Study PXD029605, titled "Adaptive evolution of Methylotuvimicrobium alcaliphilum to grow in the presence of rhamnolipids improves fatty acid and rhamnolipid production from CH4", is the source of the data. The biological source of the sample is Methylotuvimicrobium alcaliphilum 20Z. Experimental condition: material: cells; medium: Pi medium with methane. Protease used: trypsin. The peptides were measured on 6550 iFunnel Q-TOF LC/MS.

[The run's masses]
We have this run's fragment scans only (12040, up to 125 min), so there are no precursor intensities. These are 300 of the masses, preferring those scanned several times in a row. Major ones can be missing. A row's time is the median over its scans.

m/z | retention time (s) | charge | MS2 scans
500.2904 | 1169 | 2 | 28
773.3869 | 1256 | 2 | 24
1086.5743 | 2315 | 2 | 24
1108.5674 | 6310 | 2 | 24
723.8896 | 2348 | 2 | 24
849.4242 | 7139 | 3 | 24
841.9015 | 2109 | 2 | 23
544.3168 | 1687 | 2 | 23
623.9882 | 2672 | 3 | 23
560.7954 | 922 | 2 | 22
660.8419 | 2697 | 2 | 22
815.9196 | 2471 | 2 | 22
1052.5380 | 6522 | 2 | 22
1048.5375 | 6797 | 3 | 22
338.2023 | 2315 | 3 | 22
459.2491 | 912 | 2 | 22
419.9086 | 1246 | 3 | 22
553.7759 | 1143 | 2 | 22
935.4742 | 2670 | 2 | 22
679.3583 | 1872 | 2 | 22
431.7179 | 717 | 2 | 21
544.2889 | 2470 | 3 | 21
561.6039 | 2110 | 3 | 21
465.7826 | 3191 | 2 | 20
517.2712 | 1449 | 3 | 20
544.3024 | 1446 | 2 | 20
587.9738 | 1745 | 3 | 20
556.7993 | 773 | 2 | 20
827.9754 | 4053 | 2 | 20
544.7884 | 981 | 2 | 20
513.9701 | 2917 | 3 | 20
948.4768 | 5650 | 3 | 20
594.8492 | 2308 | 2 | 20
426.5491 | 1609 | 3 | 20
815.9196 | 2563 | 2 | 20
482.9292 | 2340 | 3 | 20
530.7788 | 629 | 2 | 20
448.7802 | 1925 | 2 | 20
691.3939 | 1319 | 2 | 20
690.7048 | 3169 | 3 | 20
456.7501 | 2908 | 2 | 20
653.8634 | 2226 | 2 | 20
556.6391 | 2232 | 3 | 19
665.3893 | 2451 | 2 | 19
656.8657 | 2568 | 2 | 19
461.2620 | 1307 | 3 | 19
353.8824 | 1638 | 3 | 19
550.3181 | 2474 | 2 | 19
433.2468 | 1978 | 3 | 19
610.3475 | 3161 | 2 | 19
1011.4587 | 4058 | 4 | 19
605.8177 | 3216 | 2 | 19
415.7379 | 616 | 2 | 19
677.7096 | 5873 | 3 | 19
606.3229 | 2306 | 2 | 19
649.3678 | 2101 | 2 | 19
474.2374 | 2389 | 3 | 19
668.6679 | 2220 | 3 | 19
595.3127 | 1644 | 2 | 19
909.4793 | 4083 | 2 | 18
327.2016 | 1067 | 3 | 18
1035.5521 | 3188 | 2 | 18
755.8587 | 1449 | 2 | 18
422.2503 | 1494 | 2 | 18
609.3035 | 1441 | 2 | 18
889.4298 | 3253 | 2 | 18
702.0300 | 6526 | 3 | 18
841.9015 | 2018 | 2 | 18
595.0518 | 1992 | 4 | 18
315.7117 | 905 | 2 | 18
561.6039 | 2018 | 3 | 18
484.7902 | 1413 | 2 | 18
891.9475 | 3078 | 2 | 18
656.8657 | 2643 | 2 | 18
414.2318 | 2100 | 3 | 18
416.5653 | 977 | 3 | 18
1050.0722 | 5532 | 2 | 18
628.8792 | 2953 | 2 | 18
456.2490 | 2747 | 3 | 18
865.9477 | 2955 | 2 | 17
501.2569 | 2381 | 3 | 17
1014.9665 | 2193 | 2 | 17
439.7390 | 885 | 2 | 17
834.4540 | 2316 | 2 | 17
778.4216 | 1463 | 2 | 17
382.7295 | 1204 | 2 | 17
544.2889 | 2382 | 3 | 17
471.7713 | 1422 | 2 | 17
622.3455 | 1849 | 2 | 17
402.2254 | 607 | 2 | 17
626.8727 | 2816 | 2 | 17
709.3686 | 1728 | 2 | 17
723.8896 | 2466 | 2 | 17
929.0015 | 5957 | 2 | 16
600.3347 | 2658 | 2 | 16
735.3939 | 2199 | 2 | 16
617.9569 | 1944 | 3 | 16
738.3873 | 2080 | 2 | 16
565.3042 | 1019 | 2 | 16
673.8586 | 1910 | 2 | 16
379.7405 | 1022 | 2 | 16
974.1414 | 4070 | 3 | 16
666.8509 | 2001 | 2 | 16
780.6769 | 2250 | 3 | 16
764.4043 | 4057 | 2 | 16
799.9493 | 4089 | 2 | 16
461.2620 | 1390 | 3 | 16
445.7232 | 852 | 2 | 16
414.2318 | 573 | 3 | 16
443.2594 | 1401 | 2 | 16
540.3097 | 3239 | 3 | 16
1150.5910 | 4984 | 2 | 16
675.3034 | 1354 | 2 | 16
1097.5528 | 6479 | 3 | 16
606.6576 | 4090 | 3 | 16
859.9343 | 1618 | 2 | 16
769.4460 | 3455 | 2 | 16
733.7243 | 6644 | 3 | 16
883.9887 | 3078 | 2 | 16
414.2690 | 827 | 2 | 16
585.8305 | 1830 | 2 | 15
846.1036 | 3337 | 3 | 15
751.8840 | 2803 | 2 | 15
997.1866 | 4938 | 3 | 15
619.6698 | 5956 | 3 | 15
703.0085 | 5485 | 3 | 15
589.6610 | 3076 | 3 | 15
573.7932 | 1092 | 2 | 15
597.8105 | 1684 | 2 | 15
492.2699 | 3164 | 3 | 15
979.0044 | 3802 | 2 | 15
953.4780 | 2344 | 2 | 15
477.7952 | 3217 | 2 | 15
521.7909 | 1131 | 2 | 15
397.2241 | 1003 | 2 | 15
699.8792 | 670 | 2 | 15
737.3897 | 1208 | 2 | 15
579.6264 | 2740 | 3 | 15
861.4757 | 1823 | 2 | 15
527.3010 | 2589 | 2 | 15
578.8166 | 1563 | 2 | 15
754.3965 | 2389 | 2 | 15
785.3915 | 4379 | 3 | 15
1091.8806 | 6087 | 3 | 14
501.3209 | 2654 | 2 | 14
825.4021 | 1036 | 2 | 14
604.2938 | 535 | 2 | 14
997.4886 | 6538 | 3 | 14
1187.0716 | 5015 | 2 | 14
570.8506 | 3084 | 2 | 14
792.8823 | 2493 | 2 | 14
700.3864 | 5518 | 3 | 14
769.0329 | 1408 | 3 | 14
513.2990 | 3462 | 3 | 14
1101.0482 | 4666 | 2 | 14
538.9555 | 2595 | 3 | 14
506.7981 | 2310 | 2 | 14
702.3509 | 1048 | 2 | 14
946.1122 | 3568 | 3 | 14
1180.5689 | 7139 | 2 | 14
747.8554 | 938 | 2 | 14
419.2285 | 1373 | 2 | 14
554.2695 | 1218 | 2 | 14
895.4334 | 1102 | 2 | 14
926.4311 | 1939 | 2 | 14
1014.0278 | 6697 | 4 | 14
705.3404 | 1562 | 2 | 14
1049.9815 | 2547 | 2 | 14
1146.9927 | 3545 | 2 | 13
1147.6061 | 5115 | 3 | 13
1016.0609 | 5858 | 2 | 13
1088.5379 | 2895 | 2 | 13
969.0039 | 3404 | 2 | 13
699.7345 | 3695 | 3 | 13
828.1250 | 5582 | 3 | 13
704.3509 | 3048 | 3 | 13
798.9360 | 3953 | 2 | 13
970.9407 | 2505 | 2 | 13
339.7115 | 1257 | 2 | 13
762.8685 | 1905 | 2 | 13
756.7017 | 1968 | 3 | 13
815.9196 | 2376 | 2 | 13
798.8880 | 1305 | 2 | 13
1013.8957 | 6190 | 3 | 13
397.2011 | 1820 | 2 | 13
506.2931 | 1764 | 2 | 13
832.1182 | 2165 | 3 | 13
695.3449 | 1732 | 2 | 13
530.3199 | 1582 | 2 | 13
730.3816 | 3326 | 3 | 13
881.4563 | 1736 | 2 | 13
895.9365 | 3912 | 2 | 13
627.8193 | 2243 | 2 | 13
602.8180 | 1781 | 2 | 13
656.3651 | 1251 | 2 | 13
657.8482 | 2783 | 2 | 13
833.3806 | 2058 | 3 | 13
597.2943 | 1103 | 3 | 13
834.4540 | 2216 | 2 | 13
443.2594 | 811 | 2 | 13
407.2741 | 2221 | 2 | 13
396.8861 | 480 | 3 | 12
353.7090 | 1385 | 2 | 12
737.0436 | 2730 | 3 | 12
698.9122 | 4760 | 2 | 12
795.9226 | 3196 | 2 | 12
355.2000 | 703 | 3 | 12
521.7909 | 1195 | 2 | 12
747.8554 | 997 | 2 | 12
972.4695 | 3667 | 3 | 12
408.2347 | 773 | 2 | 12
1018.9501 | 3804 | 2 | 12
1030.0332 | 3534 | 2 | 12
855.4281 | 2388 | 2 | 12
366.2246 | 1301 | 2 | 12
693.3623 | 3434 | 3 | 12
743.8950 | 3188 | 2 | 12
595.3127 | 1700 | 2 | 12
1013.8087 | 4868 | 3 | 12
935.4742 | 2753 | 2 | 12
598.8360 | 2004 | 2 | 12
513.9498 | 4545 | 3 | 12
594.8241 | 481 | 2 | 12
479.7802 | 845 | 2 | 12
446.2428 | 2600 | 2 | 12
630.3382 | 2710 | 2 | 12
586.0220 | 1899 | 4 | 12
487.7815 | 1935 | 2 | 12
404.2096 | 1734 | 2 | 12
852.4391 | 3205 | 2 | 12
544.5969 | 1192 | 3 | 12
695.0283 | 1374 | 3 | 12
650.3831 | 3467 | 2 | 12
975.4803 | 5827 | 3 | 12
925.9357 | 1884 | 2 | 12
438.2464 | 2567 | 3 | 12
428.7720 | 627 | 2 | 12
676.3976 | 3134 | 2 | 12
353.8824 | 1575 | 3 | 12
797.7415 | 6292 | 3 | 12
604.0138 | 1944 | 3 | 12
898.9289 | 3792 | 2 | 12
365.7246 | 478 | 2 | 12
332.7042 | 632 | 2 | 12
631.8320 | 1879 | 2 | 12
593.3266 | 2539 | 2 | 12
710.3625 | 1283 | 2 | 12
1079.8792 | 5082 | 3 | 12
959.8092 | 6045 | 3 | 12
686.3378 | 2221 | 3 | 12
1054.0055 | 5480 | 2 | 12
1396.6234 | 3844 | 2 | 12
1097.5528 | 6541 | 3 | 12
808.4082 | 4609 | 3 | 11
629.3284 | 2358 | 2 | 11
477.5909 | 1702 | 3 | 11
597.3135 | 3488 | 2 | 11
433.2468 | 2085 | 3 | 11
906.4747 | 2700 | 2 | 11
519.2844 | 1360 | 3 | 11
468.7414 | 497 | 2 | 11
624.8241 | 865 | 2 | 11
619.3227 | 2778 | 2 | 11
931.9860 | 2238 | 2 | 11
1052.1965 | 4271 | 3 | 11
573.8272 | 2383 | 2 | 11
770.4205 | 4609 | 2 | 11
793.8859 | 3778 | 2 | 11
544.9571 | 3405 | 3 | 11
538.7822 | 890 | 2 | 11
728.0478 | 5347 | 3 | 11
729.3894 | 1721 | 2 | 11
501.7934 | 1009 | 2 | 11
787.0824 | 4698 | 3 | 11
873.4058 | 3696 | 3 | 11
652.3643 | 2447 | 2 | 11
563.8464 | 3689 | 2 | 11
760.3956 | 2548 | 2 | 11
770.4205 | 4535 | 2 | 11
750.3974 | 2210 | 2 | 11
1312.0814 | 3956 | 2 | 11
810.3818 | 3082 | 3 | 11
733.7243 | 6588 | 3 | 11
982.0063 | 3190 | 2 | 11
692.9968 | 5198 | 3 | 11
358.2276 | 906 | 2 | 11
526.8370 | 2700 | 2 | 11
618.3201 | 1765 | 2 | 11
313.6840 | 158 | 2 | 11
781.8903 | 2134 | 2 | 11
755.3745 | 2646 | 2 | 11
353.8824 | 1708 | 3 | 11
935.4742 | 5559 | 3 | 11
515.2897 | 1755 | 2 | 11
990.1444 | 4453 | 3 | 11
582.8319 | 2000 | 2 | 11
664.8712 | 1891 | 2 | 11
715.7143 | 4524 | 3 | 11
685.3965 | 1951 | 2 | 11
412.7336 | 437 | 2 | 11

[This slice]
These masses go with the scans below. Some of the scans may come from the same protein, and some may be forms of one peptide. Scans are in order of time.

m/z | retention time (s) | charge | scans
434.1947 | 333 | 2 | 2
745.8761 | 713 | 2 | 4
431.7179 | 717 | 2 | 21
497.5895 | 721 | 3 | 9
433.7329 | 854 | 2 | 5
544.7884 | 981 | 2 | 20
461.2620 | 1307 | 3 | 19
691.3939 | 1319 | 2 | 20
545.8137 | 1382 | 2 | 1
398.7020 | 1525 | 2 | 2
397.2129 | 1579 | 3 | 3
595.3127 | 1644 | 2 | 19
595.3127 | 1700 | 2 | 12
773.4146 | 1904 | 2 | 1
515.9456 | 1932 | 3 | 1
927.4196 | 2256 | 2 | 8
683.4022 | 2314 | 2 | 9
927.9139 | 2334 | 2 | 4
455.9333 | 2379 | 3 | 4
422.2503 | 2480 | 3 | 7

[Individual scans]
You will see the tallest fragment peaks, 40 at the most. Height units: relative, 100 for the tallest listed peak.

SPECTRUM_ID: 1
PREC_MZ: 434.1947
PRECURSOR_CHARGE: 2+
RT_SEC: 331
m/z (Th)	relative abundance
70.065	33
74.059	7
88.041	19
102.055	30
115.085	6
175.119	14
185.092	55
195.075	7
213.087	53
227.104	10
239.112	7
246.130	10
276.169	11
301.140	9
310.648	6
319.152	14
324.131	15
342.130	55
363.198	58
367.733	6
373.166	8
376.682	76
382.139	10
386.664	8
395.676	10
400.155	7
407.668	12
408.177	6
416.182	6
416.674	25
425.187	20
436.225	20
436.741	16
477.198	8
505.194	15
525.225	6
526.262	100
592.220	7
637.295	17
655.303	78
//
Leading candidate: DPEYSTR
Est. probability: 99%
Marked peaks:
- 70.065: imm(P)
- 74.059: imm(T)
- 88.041: a1+
- 102.055: imm(E)
- 175.119: y1+
- 185.092: a2+
- 195.075: b2-H2O+
- 213.087: b2+
- 227.104: int. PE
- 276.169: y2+
- 319.152: y5-H2O++
- 342.130: b3+
- 363.198: y3+
- 376.682: y6++
- 425.187: parent-H2O++
- 477.198: a4+
- 505.194: b4+
- 526.262: y4+
- 592.220: b5+
- 637.295: y5-H2O+
- 655.303: y5+

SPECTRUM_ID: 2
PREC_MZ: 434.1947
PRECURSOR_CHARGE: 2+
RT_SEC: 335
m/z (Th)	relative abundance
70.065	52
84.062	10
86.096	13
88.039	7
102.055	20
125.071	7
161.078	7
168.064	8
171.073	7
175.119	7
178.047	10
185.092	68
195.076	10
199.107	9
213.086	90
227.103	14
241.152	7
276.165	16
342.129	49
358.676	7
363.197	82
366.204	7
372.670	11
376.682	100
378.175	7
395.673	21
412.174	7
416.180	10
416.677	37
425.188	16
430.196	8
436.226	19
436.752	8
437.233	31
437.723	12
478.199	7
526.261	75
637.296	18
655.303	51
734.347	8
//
The same precursor as scan 1 and at about the same time. The peaks in common include scan 1's b2+, b3+, y1+, y2+, y3+, y4+, y5+ and y6++.
Leading candidate: DPEYSTR
Est. probability: 99%
Marked peaks:
- 70.065: imm(P)
- 88.039: a1+
- 102.055: imm(E)
- 175.119: y1+
- 185.092: a2+
- 195.076: b2-H2O+
- 199.107: int. PE-CO
- 213.086: b2+
- 227.103: int. PE
- 276.165: y2+
- 342.129: b3+
- 363.197: y3+
- 376.682: y6++
- 425.188: parent-H2O++
- 526.261: y4+
- 637.296: y5-H2O+
- 655.303: y5+
- 734.347: y6-H2O+

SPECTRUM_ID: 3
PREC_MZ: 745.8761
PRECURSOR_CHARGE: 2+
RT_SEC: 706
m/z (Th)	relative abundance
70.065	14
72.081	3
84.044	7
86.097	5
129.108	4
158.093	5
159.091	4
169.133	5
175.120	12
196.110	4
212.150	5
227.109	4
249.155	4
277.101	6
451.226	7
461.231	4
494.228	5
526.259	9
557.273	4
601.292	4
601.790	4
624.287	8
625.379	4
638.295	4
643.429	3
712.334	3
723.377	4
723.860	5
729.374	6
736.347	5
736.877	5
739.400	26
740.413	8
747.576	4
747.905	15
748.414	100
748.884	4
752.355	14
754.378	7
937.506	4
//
Leading candidate: TGLPVRDPEYSTR
Est. probability: 90%
Marked peaks:
- 70.065: imm(P)
- 72.081: imm(V)
- 84.044: imm(E-H2O)
- 86.097: imm(L/I)
- 158.093: y1-NH3+
- 175.120: y1+
- 526.259: y4+
- 601.292: y10-H2O++
- 601.790: y10-NH3++
- 736.877: parent-H2O++
- 739.400: b7+
- 752.355: y6+

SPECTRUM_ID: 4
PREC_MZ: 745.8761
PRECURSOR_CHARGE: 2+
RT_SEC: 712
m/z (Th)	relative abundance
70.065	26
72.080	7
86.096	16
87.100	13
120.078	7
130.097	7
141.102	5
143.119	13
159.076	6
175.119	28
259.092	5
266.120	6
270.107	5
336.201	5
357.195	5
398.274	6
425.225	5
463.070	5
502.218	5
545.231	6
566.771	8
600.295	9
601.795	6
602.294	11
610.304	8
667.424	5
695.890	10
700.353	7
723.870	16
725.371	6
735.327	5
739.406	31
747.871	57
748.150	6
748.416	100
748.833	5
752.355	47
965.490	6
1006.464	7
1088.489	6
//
Same precursor as scan 3 and at about the same time. Shared peaks include that scan's b7+, y1+ and y6+.
Leading candidate: TGLPVRDPEYSTR
Est. probability: 90%
Marked peaks:
- 70.065: imm(P)
- 72.080: imm(V)
- 86.096: imm(L/I)
- 159.076: b2+
- 175.119: y1+
- 601.795: y10-NH3++
- 610.304: y10++
- 735.327: y6-NH3+
- 739.406: b7+
- 752.355: y6+
- 965.490: b9+
- 1006.464: y8-NH3+

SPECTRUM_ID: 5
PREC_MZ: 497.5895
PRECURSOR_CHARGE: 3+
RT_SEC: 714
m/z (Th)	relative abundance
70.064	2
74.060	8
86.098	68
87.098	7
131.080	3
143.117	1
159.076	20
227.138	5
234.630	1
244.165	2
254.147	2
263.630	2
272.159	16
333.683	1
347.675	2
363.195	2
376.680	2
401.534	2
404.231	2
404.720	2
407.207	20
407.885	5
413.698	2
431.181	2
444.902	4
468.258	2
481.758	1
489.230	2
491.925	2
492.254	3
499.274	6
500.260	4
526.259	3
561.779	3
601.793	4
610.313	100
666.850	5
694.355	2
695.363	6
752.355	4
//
Against scan 1, this peptide measures about 623.37 Da heavier. The peaks in common include that scan's y3+, y4+ and y6++.
Leading candidate: TGLPVRDPEYSTR
Est. probability: 99%
Marked peaks:
- 70.064: imm(P)
- 74.060: a1+
- 86.098: imm(L/I)
- 131.080: a2+
- 159.076: b2+
- 244.165: a3+
- 254.147: b3-H2O+
- 263.630: y4++
- 272.159: b3+
- 363.195: y3+
- 376.680: y6++
- 407.207: y10+++
- 444.902: y11+++
- 468.258: int. PVRD
- 526.259: y4+
- 561.779: y9++
- 601.793: y10-NH3++
- 666.850: y11++
- 695.363: y12++
- 752.355: y6+

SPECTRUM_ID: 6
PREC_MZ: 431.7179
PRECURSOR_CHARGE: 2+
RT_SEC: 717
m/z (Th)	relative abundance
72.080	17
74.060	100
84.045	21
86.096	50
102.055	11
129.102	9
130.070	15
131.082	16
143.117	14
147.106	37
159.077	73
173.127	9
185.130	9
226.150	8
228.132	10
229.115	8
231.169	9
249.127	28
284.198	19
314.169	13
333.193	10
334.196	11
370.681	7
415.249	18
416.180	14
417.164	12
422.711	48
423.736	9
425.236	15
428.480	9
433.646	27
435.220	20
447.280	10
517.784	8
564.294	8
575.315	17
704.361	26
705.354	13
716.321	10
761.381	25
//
Leading candidate: TGEELWK
Est. probability: 99%
Marked peaks:
- 74.060: a1+
- 84.045: imm(E-H2O)
- 86.096: imm(L/I)
- 102.055: imm(E)
- 129.102: y1-H2O+
- 131.082: a2+
- 159.077: b2+
- 333.193: y2+
- 417.164: b4+
- 422.711: parent-H2O++
- 575.315: y4+
- 704.361: y5+
- 716.321: b6+
- 761.381: y6+

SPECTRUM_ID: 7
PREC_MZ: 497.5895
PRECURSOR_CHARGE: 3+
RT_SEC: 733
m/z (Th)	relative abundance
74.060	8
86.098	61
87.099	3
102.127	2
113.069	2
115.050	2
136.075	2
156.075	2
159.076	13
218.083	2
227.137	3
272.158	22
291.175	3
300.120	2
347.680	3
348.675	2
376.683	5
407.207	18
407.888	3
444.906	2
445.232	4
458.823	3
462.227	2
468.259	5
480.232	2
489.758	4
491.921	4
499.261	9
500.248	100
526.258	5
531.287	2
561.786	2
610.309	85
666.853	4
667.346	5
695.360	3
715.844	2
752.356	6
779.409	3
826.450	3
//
Same precursor as scan 5 and at about the same time. The peaks in common include that scan's y4+, y6+, y6++, y9++, y10+++, y11++, y11+++ and y12++.
Leading candidate: TGLPVRDPEYSTR
Est. probability: 99%
Marked peaks:
- 74.060: a1+
- 86.098: imm(L/I)
- 136.075: imm(Y)
- 159.076: b2+
- 272.158: b3+
- 376.683: y6++
- 407.207: y10+++
- 444.906: y11+++
- 468.259: int. PVRD
- 491.921: parent-NH3+++
- 526.258: y4+
- 561.786: y9++
- 610.309: y10++
- 666.853: y11++
- 695.360: y12++
- 752.356: y6+

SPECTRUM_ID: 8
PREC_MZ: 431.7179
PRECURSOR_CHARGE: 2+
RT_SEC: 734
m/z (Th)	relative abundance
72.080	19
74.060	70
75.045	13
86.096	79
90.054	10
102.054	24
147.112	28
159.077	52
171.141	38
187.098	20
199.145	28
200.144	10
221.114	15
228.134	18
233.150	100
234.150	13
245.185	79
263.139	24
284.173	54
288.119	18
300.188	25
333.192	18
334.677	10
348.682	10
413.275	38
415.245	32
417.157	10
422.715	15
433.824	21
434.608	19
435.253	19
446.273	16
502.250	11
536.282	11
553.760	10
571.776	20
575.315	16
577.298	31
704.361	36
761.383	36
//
The same precursor as scan 6 and at about the same time. The peaks in common include scan 6's b2+, b4+, y2+, y4+, y5+ and y6+.
Leading candidate: TGEELWK
Est. probability: 99%
Marked peaks:
- 74.060: a1+
- 86.096: imm(L/I)
- 102.054: imm(E)
- 147.112: y1+
- 159.077: b2+
- 288.119: b3+
- 333.192: y2+
- 417.157: b4+
- 422.715: parent-H2O++
- 446.273: y3+
- 575.315: y4+
- 704.361: y5+
- 761.383: y6+

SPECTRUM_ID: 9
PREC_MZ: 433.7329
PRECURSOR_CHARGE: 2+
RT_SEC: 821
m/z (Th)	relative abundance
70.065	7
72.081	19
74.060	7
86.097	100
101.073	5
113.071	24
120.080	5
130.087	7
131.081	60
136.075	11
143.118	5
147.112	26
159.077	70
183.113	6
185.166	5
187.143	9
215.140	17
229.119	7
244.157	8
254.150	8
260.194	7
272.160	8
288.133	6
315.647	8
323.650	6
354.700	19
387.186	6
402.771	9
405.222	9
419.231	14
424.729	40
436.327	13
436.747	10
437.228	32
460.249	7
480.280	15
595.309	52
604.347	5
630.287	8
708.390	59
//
Leading candidate: GTLDGYIK
Est. probability: 99%
Marked peaks:
- 74.060: imm(T)
- 86.097: imm(L/I)
- 130.087: y1-NH3+
- 131.081: a2+
- 136.075: imm(Y)
- 147.112: y1+
- 159.077: b2+
- 187.143: int. TL-CO
- 215.140: int. TL
- 229.119: int. LD
- 254.150: b3-H2O+
- 260.194: y2+
- 272.160: b3+
- 354.700: y6++
- 387.186: b4+
- 405.222: y7++
- 424.729: parent-H2O++
- 480.280: y4+
- 595.309: y5+
- 708.390: y6+

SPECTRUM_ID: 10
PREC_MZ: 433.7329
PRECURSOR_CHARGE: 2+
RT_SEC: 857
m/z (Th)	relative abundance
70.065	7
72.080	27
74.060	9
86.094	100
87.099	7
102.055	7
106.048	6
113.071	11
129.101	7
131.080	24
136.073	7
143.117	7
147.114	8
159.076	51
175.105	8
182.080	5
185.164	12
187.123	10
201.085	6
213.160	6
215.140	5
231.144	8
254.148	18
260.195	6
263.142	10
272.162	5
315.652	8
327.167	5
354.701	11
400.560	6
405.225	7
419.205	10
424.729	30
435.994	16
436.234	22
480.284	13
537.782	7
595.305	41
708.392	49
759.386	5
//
The same precursor as scan 9. Shared peaks include scan 9's b3+, y1+, y2+, y4+, y5+, y6+, y6++ and y7++.
Leading candidate: GTLDGYIK
Est. probability: 99%
Marked peaks:
- 74.060: imm(T)
- 86.094: imm(L/I)
- 87.099: imm(L/I) iso1
- 129.101: y1-H2O+
- 131.080: a2+
- 136.073: imm(Y)
- 147.114: y1+
- 159.076: b2+
- 215.140: int. TL
- 254.148: b3-H2O+
- 260.195: y2+
- 272.162: b3+
- 354.701: y6++
- 405.225: y7++
- 424.729: parent-H2O++
- 480.284: y4+
- 595.305: y5+
- 708.392: y6+

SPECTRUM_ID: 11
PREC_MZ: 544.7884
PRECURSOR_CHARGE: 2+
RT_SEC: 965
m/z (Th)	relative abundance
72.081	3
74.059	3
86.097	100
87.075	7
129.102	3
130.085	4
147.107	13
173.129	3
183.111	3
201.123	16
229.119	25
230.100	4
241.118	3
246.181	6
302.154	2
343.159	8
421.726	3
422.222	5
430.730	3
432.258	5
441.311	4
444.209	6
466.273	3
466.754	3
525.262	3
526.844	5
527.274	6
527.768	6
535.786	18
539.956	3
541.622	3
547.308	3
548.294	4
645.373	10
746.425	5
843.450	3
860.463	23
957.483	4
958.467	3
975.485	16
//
Leading candidate: IDNTVNWVK
Est. probability: 99%
Marked peaks:
- 72.081: imm(V)
- 74.059: imm(T)
- 86.097: imm(L/I)
- 129.102: y1-H2O+
- 130.085: y1-NH3+
- 201.123: a2+
- 229.119: b2+
- 246.181: y2+
- 343.159: b3+
- 421.726: y7-H2O++
- 422.222: y7-NH3++
- 430.730: y7++
- 432.258: y3+
- 444.209: b4+
- 525.262: b5-H2O+
- 535.786: parent-H2O++
- 645.373: y5+
- 746.425: y6+
- 843.450: y7-NH3+
- 860.463: y7+
- 957.483: y8-H2O+
- 958.467: y8-NH3+
- 975.485: y8+

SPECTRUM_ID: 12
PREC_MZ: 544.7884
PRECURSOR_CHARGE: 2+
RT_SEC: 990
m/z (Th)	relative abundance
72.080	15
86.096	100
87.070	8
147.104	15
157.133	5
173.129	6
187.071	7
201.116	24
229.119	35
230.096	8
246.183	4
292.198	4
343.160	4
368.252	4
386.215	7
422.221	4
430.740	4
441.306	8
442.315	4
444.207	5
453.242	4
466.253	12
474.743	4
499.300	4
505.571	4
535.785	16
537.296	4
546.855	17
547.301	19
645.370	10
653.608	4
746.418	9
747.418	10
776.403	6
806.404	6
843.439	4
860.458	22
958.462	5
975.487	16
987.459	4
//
Same precursor as scan 11 and at about the same time. Recurring here: scan 11's b3+, b4+, y2+, y5+, y6+, y7+, y7++ and y8+.
Leading candidate: IDNTVNWVK
Est. probability: 99%
Marked peaks:
- 72.080: imm(V)
- 86.096: imm(L/I)
- 229.119: b2+
- 246.183: y2+
- 343.160: b3+
- 422.221: y7-NH3++
- 430.740: y7++
- 444.207: b4+
- 535.785: parent-H2O++
- 645.370: y5+
- 746.418: y6+
- 843.439: y7-NH3+
- 860.458: y7+
- 958.462: y8-NH3+
- 975.487: y8+

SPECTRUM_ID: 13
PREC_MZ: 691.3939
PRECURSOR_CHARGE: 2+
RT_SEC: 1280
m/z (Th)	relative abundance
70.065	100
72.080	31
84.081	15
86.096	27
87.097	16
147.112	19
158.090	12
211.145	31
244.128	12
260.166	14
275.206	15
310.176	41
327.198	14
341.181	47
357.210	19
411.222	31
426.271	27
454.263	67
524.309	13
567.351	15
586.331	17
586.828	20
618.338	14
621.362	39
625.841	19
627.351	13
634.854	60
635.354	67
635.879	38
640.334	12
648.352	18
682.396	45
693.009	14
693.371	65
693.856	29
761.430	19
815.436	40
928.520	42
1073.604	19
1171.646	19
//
Leading candidate: LPSGVIGHPITYK
Est. probability: 99%
Marked peaks:
- 70.065: imm(P)
- 72.080: imm(V)
- 84.081: imm(K-NH3)
- 86.096: imm(L/I)
- 147.112: y1+
- 211.145: b2+
- 244.128: int. SGV
- 310.176: y2+
- 341.181: int. PSGV
- 411.222: y3+
- 426.271: a5+
- 454.263: b5+
- 524.309: y4+
- 567.351: b6+
- 586.331: y11++
- 586.828: y11++ iso1
- 618.338: b12++
- 621.362: y5+
- 625.841: y12-H2O++
- 634.854: y12++
- 635.354: y12++ iso1
- 682.396: parent-H2O++
- 761.430: b8+
- 815.436: y7+
- 928.520: y8+
- 1171.646: y11+

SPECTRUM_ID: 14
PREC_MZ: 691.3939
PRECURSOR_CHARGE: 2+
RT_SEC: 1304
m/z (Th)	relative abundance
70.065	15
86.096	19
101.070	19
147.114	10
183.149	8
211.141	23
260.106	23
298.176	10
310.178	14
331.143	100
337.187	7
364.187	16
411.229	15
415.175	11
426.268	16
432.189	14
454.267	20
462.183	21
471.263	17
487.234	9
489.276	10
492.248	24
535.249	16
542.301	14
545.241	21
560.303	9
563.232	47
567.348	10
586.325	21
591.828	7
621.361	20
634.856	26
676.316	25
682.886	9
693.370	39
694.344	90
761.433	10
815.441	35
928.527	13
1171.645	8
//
Same precursor as scan 13 and at about the same time. Recurring here: scan 13's y2+, y3+, y5+, y7+, y8+, y11+, y11++ and y12++.
Leading candidate: LPSGVIGHPITYK
Est. probability: 99%
Marked peaks:
- 70.065: imm(P)
- 86.096: imm(L/I)
- 147.114: y1+
- 183.149: a2+
- 211.141: b2+
- 298.176: b3+
- 310.178: y2+
- 337.187: b4-H2O+
- 411.229: y3+
- 426.268: a5+
- 454.267: b5+
- 567.348: b6+
- 586.325: y11++
- 621.361: y5+
- 634.856: y12++
- 682.886: parent-NH3++
- 761.433: b8+
- 815.441: y7+
- 928.527: y8+
- 1171.645: y11+

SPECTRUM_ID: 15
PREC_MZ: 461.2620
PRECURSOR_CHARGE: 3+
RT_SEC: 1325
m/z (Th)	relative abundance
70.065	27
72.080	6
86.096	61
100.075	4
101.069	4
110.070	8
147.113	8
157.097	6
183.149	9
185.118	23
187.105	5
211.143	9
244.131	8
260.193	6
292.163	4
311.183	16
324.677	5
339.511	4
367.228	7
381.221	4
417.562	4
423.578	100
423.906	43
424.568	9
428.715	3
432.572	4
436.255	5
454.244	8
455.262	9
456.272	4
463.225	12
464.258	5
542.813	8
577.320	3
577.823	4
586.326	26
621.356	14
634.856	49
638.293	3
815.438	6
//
The same neutral mass as scan 13, at another charge. Recurring here: that scan's b2+, y1+, y5+, y7+, y11++ and y12++.
Leading candidate: LPSGVIGHPITYK
Est. probability: 99%
Marked peaks:
- 70.065: imm(P)
- 72.080: imm(V)
- 86.096: imm(L/I)
- 110.070: imm(H)
- 147.113: y1+
- 157.097: int. GV
- 183.149: a2+
- 211.143: b2+
- 244.131: int. SGV
- 292.163: y2-H2O+
- 311.183: y5++
- 381.221: b8++
- 436.255: b5-H2O+
- 455.262: parent-H2O+++
- 542.813: y10++
- 577.320: y11-H2O++
- 577.823: y11-NH3++
- 586.326: y11++
- 621.356: y5+
- 634.856: y12++
- 815.438: y7+

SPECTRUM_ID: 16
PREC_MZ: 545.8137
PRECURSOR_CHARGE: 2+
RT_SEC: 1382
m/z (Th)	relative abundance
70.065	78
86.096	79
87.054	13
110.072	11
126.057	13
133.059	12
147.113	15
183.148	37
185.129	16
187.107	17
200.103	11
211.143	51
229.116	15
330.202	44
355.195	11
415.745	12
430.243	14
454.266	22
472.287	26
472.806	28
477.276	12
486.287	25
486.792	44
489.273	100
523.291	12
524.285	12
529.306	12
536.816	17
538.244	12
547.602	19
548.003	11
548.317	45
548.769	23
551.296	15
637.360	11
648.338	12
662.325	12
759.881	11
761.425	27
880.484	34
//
Compared with scan 15, this peptide measures about 291.15 Da lighter. The peaks in common include scan 15's b2+. Moved by the same mass, divided by the ion's charge: that scan's y5+ to 330.202 (y3+ here), y7+ to 524.285 (y5+ here), y12++ to 489.273 (y10++ here).
Leading candidate: LPSGVIGHPIT
Est. probability: 99%
Marked peaks:
- 70.065: imm(P)
- 86.096: imm(L/I)
- 110.072: imm(H)
- 183.148: a2+
- 211.143: b2+
- 330.202: y3+
- 355.195: b4+
- 454.266: b5+
- 477.276: b10-H2O++
- 486.287: b10++
- 489.273: y10++
- 524.285: y5+
- 536.816: parent-H2O++
- 637.360: y6+
- 761.425: b8+
- 880.484: y9+

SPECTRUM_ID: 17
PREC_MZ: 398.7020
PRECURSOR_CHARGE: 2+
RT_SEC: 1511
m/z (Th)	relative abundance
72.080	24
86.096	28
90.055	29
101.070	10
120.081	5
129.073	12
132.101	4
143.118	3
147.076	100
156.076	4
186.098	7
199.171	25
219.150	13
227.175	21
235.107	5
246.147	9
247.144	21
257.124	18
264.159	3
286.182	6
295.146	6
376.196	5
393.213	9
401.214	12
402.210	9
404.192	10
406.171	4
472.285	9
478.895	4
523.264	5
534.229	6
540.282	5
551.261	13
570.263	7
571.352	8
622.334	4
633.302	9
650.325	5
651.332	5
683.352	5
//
Leading candidate: AGQFFVGA
Est. probability: 98%
Marked peaks:
- 72.080: imm(V)
- 90.055: y1+
- 101.070: a2+
- 120.081: imm(F)
- 147.076: y2+
- 219.150: int. FV-CO
- 246.147: y3+
- 247.144: int. FV
- 257.124: b3+
- 295.146: int. FF
- 376.196: a4+
- 393.213: y4+
- 404.192: b4+
- 523.264: a5+
- 534.229: b5-NH3+
- 540.282: y5+
- 551.261: b5+
- 622.334: a6+
- 633.302: b6-NH3+
- 650.325: b6+

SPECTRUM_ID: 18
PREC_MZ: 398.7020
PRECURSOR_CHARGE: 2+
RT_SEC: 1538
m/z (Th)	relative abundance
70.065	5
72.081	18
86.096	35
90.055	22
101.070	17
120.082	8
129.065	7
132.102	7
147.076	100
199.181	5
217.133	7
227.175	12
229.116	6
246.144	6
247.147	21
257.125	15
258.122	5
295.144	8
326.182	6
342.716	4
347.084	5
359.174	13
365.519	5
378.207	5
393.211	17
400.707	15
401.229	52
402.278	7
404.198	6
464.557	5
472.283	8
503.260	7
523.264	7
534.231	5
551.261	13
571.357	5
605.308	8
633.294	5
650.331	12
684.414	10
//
The same precursor as scan 17 and at about the same time. Recurring here: scan 17's b3+, b4+, b5+, b6+, y1+, y2+, y3+ and y4+.
Leading candidate: AGQFFVGA
Est. probability: 99%
Marked peaks:
- 72.081: imm(V)
- 90.055: y1+
- 101.070: a2+
- 120.082: imm(F)
- 129.065: b2+
- 147.076: y2+
- 246.144: y3+
- 257.125: b3+
- 295.144: int. FF
- 393.211: y4+
- 404.198: b4+
- 523.264: a5+
- 534.231: b5-NH3+
- 551.261: b5+
- 633.294: b6-NH3+
- 650.331: b6+

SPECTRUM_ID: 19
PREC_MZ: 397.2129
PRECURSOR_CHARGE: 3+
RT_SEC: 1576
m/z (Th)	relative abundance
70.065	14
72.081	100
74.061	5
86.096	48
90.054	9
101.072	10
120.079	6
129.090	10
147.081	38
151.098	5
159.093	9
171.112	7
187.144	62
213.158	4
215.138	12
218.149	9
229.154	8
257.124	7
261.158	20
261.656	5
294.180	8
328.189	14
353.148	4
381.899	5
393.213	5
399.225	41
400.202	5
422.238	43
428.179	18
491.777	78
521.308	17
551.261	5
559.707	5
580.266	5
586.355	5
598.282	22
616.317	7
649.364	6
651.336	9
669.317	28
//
Leading candidate: DPSAGLGAVGAFK
Est. probability: 90%
Marked peaks:
- 70.065: imm(P)
- 72.081: imm(V)
- 74.061: y1++
- 86.096: imm(L/I)
- 120.079: imm(F)
- 171.112: int. GL
- 261.158: y5++
- 294.180: y2+
- 353.148: b4-H2O+
- 422.238: y4+
- 428.179: b5+
- 521.308: y5+
- 580.266: b7-H2O+
- 598.282: b7+
- 649.364: y7+
- 669.317: b8+

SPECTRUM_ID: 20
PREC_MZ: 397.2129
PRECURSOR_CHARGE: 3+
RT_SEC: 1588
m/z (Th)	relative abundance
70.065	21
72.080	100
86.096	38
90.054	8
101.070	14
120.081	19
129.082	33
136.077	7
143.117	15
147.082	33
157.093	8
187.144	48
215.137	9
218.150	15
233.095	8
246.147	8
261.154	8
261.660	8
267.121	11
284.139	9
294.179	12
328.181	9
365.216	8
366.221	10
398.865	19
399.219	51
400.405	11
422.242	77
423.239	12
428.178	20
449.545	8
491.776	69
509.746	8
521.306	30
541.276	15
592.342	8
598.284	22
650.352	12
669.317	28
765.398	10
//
Same precursor as scan 19 and at about the same time. Recurring here: scan 19's b5+, b7+, b8+, y2+, y4+, y5+ and y5++.
Leading candidate: DPSAGLGAVGAFK
Est. probability: 90%
Marked peaks:
- 70.065: imm(P)
- 72.080: imm(V)
- 86.096: imm(L/I)
- 120.081: imm(F)
- 261.154: y5++
- 294.179: y2+
- 365.216: y3+
- 422.242: y4+
- 428.178: b5+
- 521.306: y5+
- 592.342: y6+
- 598.284: b7+
- 669.317: b8+

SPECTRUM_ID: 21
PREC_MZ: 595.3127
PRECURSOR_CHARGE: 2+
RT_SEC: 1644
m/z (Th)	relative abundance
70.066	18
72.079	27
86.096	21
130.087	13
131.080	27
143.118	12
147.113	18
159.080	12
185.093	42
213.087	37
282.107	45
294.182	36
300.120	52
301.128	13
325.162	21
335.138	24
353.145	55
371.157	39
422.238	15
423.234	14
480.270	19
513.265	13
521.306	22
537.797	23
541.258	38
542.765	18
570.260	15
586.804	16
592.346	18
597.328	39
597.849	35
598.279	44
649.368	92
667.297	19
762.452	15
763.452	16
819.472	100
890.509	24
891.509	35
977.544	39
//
The same neutral mass as scan 19, in a different charge state. Shared peaks include scan 19's b7+, y2+, y4+, y5+ and y7+.
Leading candidate: DPSAGLGAVGAFK
Est. probability: 99%
Marked peaks:
- 70.066: imm(P)
- 72.079: imm(V)
- 86.096: imm(L/I)
- 130.087: y1-NH3+
- 147.113: y1+
- 185.093: a2+
- 213.087: b2+
- 282.107: b3-H2O+
- 294.182: y2+
- 300.120: b3+
- 353.145: b4-H2O+
- 371.157: b4+
- 422.238: y4+
- 480.270: y11-H2O++
- 513.265: a6+
- 521.306: y5+
- 537.797: y12++
- 541.258: b6+
- 586.804: parent-NH3++
- 592.346: y6+
- 598.279: b7+
- 649.368: y7+
- 762.452: y8+
- 819.472: y9+
- 890.509: y10+
- 977.544: y11+

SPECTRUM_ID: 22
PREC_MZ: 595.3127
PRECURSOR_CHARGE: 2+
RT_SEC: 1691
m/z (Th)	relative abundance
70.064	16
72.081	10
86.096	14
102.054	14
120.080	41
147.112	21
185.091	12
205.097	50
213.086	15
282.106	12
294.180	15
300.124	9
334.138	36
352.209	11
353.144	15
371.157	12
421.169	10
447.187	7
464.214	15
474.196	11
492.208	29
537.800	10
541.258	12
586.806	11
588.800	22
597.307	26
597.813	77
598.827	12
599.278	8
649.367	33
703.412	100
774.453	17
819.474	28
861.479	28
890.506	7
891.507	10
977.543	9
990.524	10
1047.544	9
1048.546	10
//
Same precursor as scan 21. Shared peaks include scan 21's b6+, y1+, y2+, y7+, y9+, y10+, y11+ and y12++.
Leading candidate: DPSAGLGAVGAFK
Est. probability: 99%
Marked peaks:
- 70.064: imm(P)
- 72.081: imm(V)
- 86.096: imm(L/I)
- 120.080: imm(F)
- 147.112: y1+
- 185.091: a2+
- 213.086: b2+
- 282.106: b3-H2O+
- 294.180: y2+
- 353.144: b4-H2O+
- 371.157: b4+
- 537.800: y12++
- 541.258: b6+
- 586.806: parent-NH3++
- 649.367: y7+
- 819.474: y9+
- 890.506: y10+
- 977.543: y11+

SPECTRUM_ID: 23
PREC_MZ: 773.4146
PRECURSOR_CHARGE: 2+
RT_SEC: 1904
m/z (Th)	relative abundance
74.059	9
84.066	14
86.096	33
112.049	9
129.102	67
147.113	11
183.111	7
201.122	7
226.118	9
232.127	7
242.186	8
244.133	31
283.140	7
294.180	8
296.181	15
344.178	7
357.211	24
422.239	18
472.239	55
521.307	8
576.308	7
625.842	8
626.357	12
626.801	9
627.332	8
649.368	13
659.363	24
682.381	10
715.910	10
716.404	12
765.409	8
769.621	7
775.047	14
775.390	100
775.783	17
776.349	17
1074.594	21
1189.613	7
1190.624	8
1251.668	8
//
Relative to scan 19, this peptide measures about 356.20 Da heavier. The peaks in common include that scan's y2+, y4+, y5+ and y7+.
Leading candidate: DLKDPSAGLGAVGAFK
Est. probability: 99%
Marked peaks:
- 86.096: imm(L/I)
- 129.102: y1-H2O+
- 147.113: y1+
- 201.122: a2+
- 294.180: y2+
- 357.211: b3+
- 422.239: y4+
- 472.239: b4+
- 521.307: y5+
- 649.368: y7+
- 659.363: y14++
- 715.910: y15++
- 1074.594: y12+
- 1189.613: y13+
- 1190.624: y13+ iso1

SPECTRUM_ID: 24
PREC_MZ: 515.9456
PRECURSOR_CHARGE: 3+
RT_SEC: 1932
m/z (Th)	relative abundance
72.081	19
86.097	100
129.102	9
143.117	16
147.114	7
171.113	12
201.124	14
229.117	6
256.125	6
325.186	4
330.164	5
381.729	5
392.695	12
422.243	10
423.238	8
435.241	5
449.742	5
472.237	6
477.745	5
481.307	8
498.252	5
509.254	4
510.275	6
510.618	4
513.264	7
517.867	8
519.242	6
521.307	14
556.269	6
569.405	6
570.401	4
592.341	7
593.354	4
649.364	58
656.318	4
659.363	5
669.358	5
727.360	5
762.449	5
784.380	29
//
The same neutral mass as scan 23, at another charge and at about the same time. Shared peaks include that scan's b4+, y1+, y4+, y5+, y7+ and y14++.
Leading candidate: DLKDPSAGLGAVGAFK
Est. probability: 99%
Marked peaks:
- 72.081: imm(V)
- 86.097: imm(L/I)
- 129.102: y1-H2O+
- 143.117: int. GL-CO
- 147.114: y1+
- 171.113: int. GL
- 201.124: a2+
- 229.117: b2+
- 325.186: y7++
- 381.729: y8++
- 392.695: b8++
- 422.243: y4+
- 472.237: b4+
- 477.745: b10++
- 510.275: parent-NH3+++
- 513.264: b11++
- 521.307: y5+
- 592.341: y6+
- 649.364: y7+
- 656.318: b6+
- 659.363: y14++
- 727.360: b7+
- 762.449: y8+
- 784.380: b8+

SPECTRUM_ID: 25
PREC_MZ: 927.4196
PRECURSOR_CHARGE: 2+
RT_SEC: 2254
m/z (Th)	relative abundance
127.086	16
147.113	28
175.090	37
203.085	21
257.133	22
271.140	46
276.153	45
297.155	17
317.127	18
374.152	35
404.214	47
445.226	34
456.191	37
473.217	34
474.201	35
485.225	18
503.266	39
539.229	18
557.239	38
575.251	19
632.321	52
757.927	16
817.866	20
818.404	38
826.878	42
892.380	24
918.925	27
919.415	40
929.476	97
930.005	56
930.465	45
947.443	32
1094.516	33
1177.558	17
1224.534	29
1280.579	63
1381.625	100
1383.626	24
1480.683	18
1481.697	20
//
Leading candidate: AMNGVTGEFEWEVQEK
Est. probability: 99%
Marked peaks:
- 147.113: y1+
- 175.090: a2+
- 203.085: b2+
- 271.140: int. NGV
- 276.153: y2+
- 317.127: b3+
- 374.152: b4+
- 404.214: y3+
- 456.191: b5-NH3+
- 473.217: b5+
- 557.239: b6-NH3+
- 632.321: y5+
- 817.866: y14-NH3++
- 818.404: y6+
- 947.443: y7+
- 1094.516: y8+
- 1280.579: y10+
- 1381.625: y11+
- 1480.683: y12+
- 1481.697: y12+ iso1

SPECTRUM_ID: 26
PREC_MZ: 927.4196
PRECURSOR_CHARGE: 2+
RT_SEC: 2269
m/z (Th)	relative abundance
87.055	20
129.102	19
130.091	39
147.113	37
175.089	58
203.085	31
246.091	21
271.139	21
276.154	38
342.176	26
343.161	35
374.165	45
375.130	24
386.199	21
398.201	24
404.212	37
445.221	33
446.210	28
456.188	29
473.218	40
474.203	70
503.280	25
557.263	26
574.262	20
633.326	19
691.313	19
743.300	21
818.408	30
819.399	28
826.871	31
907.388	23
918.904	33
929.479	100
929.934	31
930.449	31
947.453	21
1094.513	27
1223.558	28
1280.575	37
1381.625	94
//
Same precursor as scan 25 and at about the same time. The peaks in common include that scan's y1+, y2+, y3+, y6+, y7+, y8+, y10+ and y11+.
Leading candidate: AMNGVTGEFEWEVQEK
Est. probability: 99%
Marked peaks:
- 87.055: imm(N)
- 129.102: y1-H2O+
- 147.113: y1+
- 175.089: a2+
- 203.085: b2+
- 246.091: int. MN
- 271.139: int. NGV
- 276.154: y2+
- 386.199: y3-H2O+
- 404.212: y3+
- 445.221: a5+
- 456.188: b5-NH3+
- 473.218: b5+
- 503.280: y4+
- 574.262: b6+
- 691.313: y11++
- 743.300: b8-NH3+
- 818.408: y6+
- 907.388: b9+
- 918.904: parent-NH3++
- 947.453: y7+
- 1094.513: y8+
- 1223.558: y9+
- 1280.575: y10+
- 1381.625: y11+

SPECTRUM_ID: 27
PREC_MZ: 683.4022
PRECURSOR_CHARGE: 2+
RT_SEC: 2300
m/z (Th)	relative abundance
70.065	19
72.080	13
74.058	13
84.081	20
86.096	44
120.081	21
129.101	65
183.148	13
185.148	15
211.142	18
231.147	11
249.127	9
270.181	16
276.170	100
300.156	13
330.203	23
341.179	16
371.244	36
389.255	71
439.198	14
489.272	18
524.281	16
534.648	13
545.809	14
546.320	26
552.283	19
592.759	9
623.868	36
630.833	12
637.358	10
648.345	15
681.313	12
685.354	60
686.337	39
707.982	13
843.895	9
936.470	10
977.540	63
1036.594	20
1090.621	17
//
Against scan 16, this peptide measures about 275.18 Da heavier. Shared peaks include that scan's y3+, y5+, y6+ and y10++. Shifted by that mass, divided by the ion's charge: scan 16's b8+ to 1036.594 (b10+ here), b10++ to 623.868 (b12++ here).
Leading candidate: FKLPSGVIGHPIT
Est. probability: 90%
Marked peaks:
- 70.065: imm(P)
- 72.080: imm(V)
- 84.081: imm(K-NH3)
- 86.096: imm(L/I)
- 120.081: imm(F)
- 183.148: int. LP-CO
- 211.142: int. LP
- 270.181: int. GVI
- 276.170: b2+
- 330.203: y3+
- 341.179: int. PSGV
- 371.244: b3-H2O+
- 389.255: b3+
- 489.272: y10++
- 524.281: y5+
- 545.809: y11++
- 623.868: b12++
- 637.358: y6+
- 977.540: y10+
- 1036.594: b10+
- 1090.621: y11+

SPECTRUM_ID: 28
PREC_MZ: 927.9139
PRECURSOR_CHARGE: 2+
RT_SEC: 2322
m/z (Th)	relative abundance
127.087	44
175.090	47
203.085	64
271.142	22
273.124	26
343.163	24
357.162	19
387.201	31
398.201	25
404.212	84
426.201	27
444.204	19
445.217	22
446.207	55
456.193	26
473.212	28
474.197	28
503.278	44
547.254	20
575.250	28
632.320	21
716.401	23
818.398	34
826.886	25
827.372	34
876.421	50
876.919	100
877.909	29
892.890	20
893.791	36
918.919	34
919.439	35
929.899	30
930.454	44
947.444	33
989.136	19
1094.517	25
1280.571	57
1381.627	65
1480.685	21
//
Compared with scan 25, this peptide measures about 0.99 Da heavier. Recurring here: that scan's y3+, y5+, y6+, y7+, y8+, y10+, y11+ and y12+. Shifted by that mass: scan 25's b5+ to 474.197.
Leading candidate: AMN(+0.98)GVTGEFEWEVQEK
Est. probability: 95%
Marked peaks:
- 175.090: a2+
- 203.085: b2+
- 404.212: y3+
- 446.207: a5+
- 456.193: b5-H2O+
- 474.197: b5+
- 503.278: y4+
- 547.254: a6+
- 575.250: b6+
- 632.320: y5+
- 818.398: y6+
- 826.886: y14++
- 918.919: parent-H2O++
- 947.444: y7+
- 1094.517: y8+
- 1280.571: y10+
- 1381.627: y11+
- 1480.685: y12+

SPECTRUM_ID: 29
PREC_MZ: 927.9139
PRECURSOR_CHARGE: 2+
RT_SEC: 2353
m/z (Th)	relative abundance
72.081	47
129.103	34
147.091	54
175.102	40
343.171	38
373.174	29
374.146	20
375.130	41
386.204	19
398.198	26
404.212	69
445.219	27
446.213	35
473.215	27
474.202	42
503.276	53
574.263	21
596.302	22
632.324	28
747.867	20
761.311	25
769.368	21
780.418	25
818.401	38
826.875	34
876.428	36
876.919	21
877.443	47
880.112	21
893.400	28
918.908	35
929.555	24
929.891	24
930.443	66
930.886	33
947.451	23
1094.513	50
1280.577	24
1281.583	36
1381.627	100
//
Same precursor as scan 28. Shared peaks include scan 28's y4+, y5+, y6+, y7+, y8+, y10+, y11+ and y14++.
Leading candidate: AMN(+0.98)GVTGEFEWEVQEK
Est. probability: 95%
Marked peaks:
- 72.081: imm(V)
- 129.103: y1-H2O+
- 375.130: b4+
- 386.204: y3-H2O+
- 404.212: y3+
- 474.202: b5+
- 503.276: y4+
- 632.324: y5+
- 761.311: b8+
- 769.368: y13++
- 818.401: y6+
- 826.875: y14++
- 918.908: parent-H2O++
- 947.451: y7+
- 1094.513: y8+
- 1280.577: y10+
- 1281.583: y10+ iso1
- 1381.627: y11+

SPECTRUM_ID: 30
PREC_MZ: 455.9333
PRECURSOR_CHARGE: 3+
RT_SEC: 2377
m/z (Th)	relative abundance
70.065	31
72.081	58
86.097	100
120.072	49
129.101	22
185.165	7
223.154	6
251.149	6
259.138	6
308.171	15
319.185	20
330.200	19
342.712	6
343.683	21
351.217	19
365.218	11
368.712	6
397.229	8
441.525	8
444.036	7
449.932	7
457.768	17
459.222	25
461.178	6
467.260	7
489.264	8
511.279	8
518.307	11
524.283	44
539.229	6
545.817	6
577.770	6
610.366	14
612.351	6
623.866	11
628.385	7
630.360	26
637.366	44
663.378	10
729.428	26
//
The same neutral mass as scan 27, in a different charge state. Recurring here: that scan's b12++, y3+, y5+, y6+ and y11++.
Leading candidate: FKLPSGVIGHPIT
Est. probability: 99%
Marked peaks:
- 70.065: imm(P)
- 72.081: imm(V)
- 86.097: imm(L/I)
- 308.171: int. IGH
- 319.185: y6++
- 330.200: y3+
- 365.218: b7++
- 397.229: y8++
- 449.932: parent-H2O+++
- 467.260: y4+
- 524.283: y5+
- 545.817: y11++
- 612.351: b6-H2O+
- 623.866: b12++
- 630.360: b6+
- 637.366: y6+
- 729.428: b7+

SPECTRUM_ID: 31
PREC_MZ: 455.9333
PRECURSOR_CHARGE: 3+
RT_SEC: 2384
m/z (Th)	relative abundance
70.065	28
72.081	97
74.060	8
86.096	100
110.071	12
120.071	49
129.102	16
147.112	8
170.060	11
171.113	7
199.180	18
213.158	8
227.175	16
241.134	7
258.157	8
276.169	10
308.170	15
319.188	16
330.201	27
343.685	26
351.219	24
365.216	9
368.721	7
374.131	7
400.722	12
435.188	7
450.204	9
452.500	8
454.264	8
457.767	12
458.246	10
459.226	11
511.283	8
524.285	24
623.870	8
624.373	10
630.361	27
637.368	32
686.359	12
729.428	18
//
Same precursor as scan 30 and at about the same time. Recurring here: that scan's b6+, b7+, b7++, b12++, y3+, y5+, y6+ and y6++.
Leading candidate: FKLPSGVIGHPIT
Est. probability: 99%
Marked peaks:
- 70.065: imm(P)
- 72.081: imm(V)
- 74.060: imm(T)
- 86.096: imm(L/I)
- 110.071: imm(H)
- 171.113: int. IG
- 213.158: int. VI
- 258.157: b2-H2O+
- 276.169: b2+
- 308.170: int. IGH
- 319.188: y6++
- 330.201: y3+
- 365.216: b7++
- 368.721: y7++
- 454.264: int. PSGVI
- 524.285: y5+
- 623.870: b12++
- 624.373: b12++ iso1
- 630.361: b6+
- 637.368: y6+
- 729.428: b7+

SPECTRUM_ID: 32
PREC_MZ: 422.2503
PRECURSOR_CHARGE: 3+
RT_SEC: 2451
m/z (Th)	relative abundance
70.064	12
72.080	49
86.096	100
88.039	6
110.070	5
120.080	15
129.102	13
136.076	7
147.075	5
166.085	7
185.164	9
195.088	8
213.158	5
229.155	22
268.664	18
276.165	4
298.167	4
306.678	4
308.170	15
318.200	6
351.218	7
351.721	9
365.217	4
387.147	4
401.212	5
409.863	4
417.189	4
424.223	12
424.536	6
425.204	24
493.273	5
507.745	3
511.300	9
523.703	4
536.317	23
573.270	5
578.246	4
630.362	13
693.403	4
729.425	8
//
Leading candidate: FKLPSGVIGHPI
Est. probability: 30%
Marked peaks:
- 70.064: imm(P)
- 72.080: imm(V)
- 86.096: imm(L/I)
- 110.070: imm(H)
- 120.080: imm(F)
- 185.164: int. VI-CO
- 195.088: int. GH
- 213.158: int. VI
- 229.155: y2+
- 268.664: y5++
- 276.165: b2+
- 306.678: b6-H2O++
- 308.170: int. IGH
- 318.200: y6++
- 365.217: b7++
- 536.317: y5+
- 630.362: b6+
- 729.425: b7+

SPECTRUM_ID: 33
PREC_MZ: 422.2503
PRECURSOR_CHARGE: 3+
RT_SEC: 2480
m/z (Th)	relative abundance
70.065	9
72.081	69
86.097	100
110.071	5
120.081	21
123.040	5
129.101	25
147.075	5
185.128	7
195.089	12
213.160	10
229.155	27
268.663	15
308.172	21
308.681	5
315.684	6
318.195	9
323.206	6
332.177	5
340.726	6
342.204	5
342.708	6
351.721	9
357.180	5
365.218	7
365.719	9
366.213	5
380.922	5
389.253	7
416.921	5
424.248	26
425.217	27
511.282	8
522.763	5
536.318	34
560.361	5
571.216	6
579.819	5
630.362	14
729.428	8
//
Against scan 30, the neutral mass is about 101.05 Da lighter. The peaks in common include scan 30's b6+, b7+ and b7++. Moved by the same mass, divided by the ion's charge: scan 30's y3+ to 229.155 (y2+ here), y4+ to 366.213 (y3+ here), y6+ to 536.318 (y5+ here), y6++ to 268.663 (y5++ here).
Leading candidate: FKLPSGVIGHPI
Est. probability: 65%
Marked peaks:
- 70.065: imm(P)
- 72.081: imm(V)
- 86.097: imm(L/I)
- 110.071: imm(H)
- 120.081: imm(F)
- 195.089: int. GH
- 213.160: int. VI
- 229.155: y2+
- 268.663: y5++
- 308.172: int. IGH
- 315.684: b6++
- 318.195: y6++
- 365.218: b7++
- 366.213: y3+
- 389.253: b3+
- 536.318: y5+
- 630.362: b6+
- 729.428: b7+

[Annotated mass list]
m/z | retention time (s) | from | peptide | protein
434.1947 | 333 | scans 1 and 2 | DPEYSTR | mxaF
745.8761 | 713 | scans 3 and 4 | TGLPVRDPEYSTR | mxaF
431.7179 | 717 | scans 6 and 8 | TGEELWK | mxaF
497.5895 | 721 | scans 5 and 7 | TGLPVRDPEYSTR | mxaF
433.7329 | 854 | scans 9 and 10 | GTLDGYIK | mxaF
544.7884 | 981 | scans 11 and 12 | IDNTVNWVK | mxaF
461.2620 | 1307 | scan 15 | LPSGVIGHPITYK | mxaF
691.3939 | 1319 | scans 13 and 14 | LPSGVIGHPITYK | mxaF
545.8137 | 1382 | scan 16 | LPSGVIGHPIT | mxaF
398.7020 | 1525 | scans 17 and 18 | AGQFFVGA | mxaF
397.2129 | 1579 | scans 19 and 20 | DPSAGLGAVGAFK | mxaF
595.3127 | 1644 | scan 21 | DPSAGLGAVGAFK | mxaF
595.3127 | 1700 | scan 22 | DPSAGLGAVGAFK | mxaF
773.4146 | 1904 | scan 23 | DLKDPSAGLGAVGAFK | mxaF
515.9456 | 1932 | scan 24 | DLKDPSAGLGAVGAFK | mxaF
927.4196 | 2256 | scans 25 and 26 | AMNGVTGEFEWEVQEK | mxaF
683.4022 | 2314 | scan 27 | FKLPSGVIGHPIT | mxaF
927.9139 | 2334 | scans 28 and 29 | AMN(+0.98)GVTGEFEWEVQEK | mxaF
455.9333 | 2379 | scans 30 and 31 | FKLPSGVIGHPIT | mxaF
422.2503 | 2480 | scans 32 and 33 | FKLPSGVIGHPI (uncertain) | mxaF, if the peptide is right

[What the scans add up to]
- Scans 1, 2, 3, 4, 5, 6, 7, 8, 9, 10, 11, 12, 13, 14, 15, 16, 17, 18, 19, 20, 21, 22, 23, 24, 25, 26, 27, 28, 29, 30 and 31: 12 peptides of Methanol dehydrogenase, large subunit (mxaF, G4SV13). These scans cover residues 379-387, 393-405, 455-462, 479-494, 512-519, 525-546 and 570-585 of its 602 residues. Scans 32 and 33 may belong here too.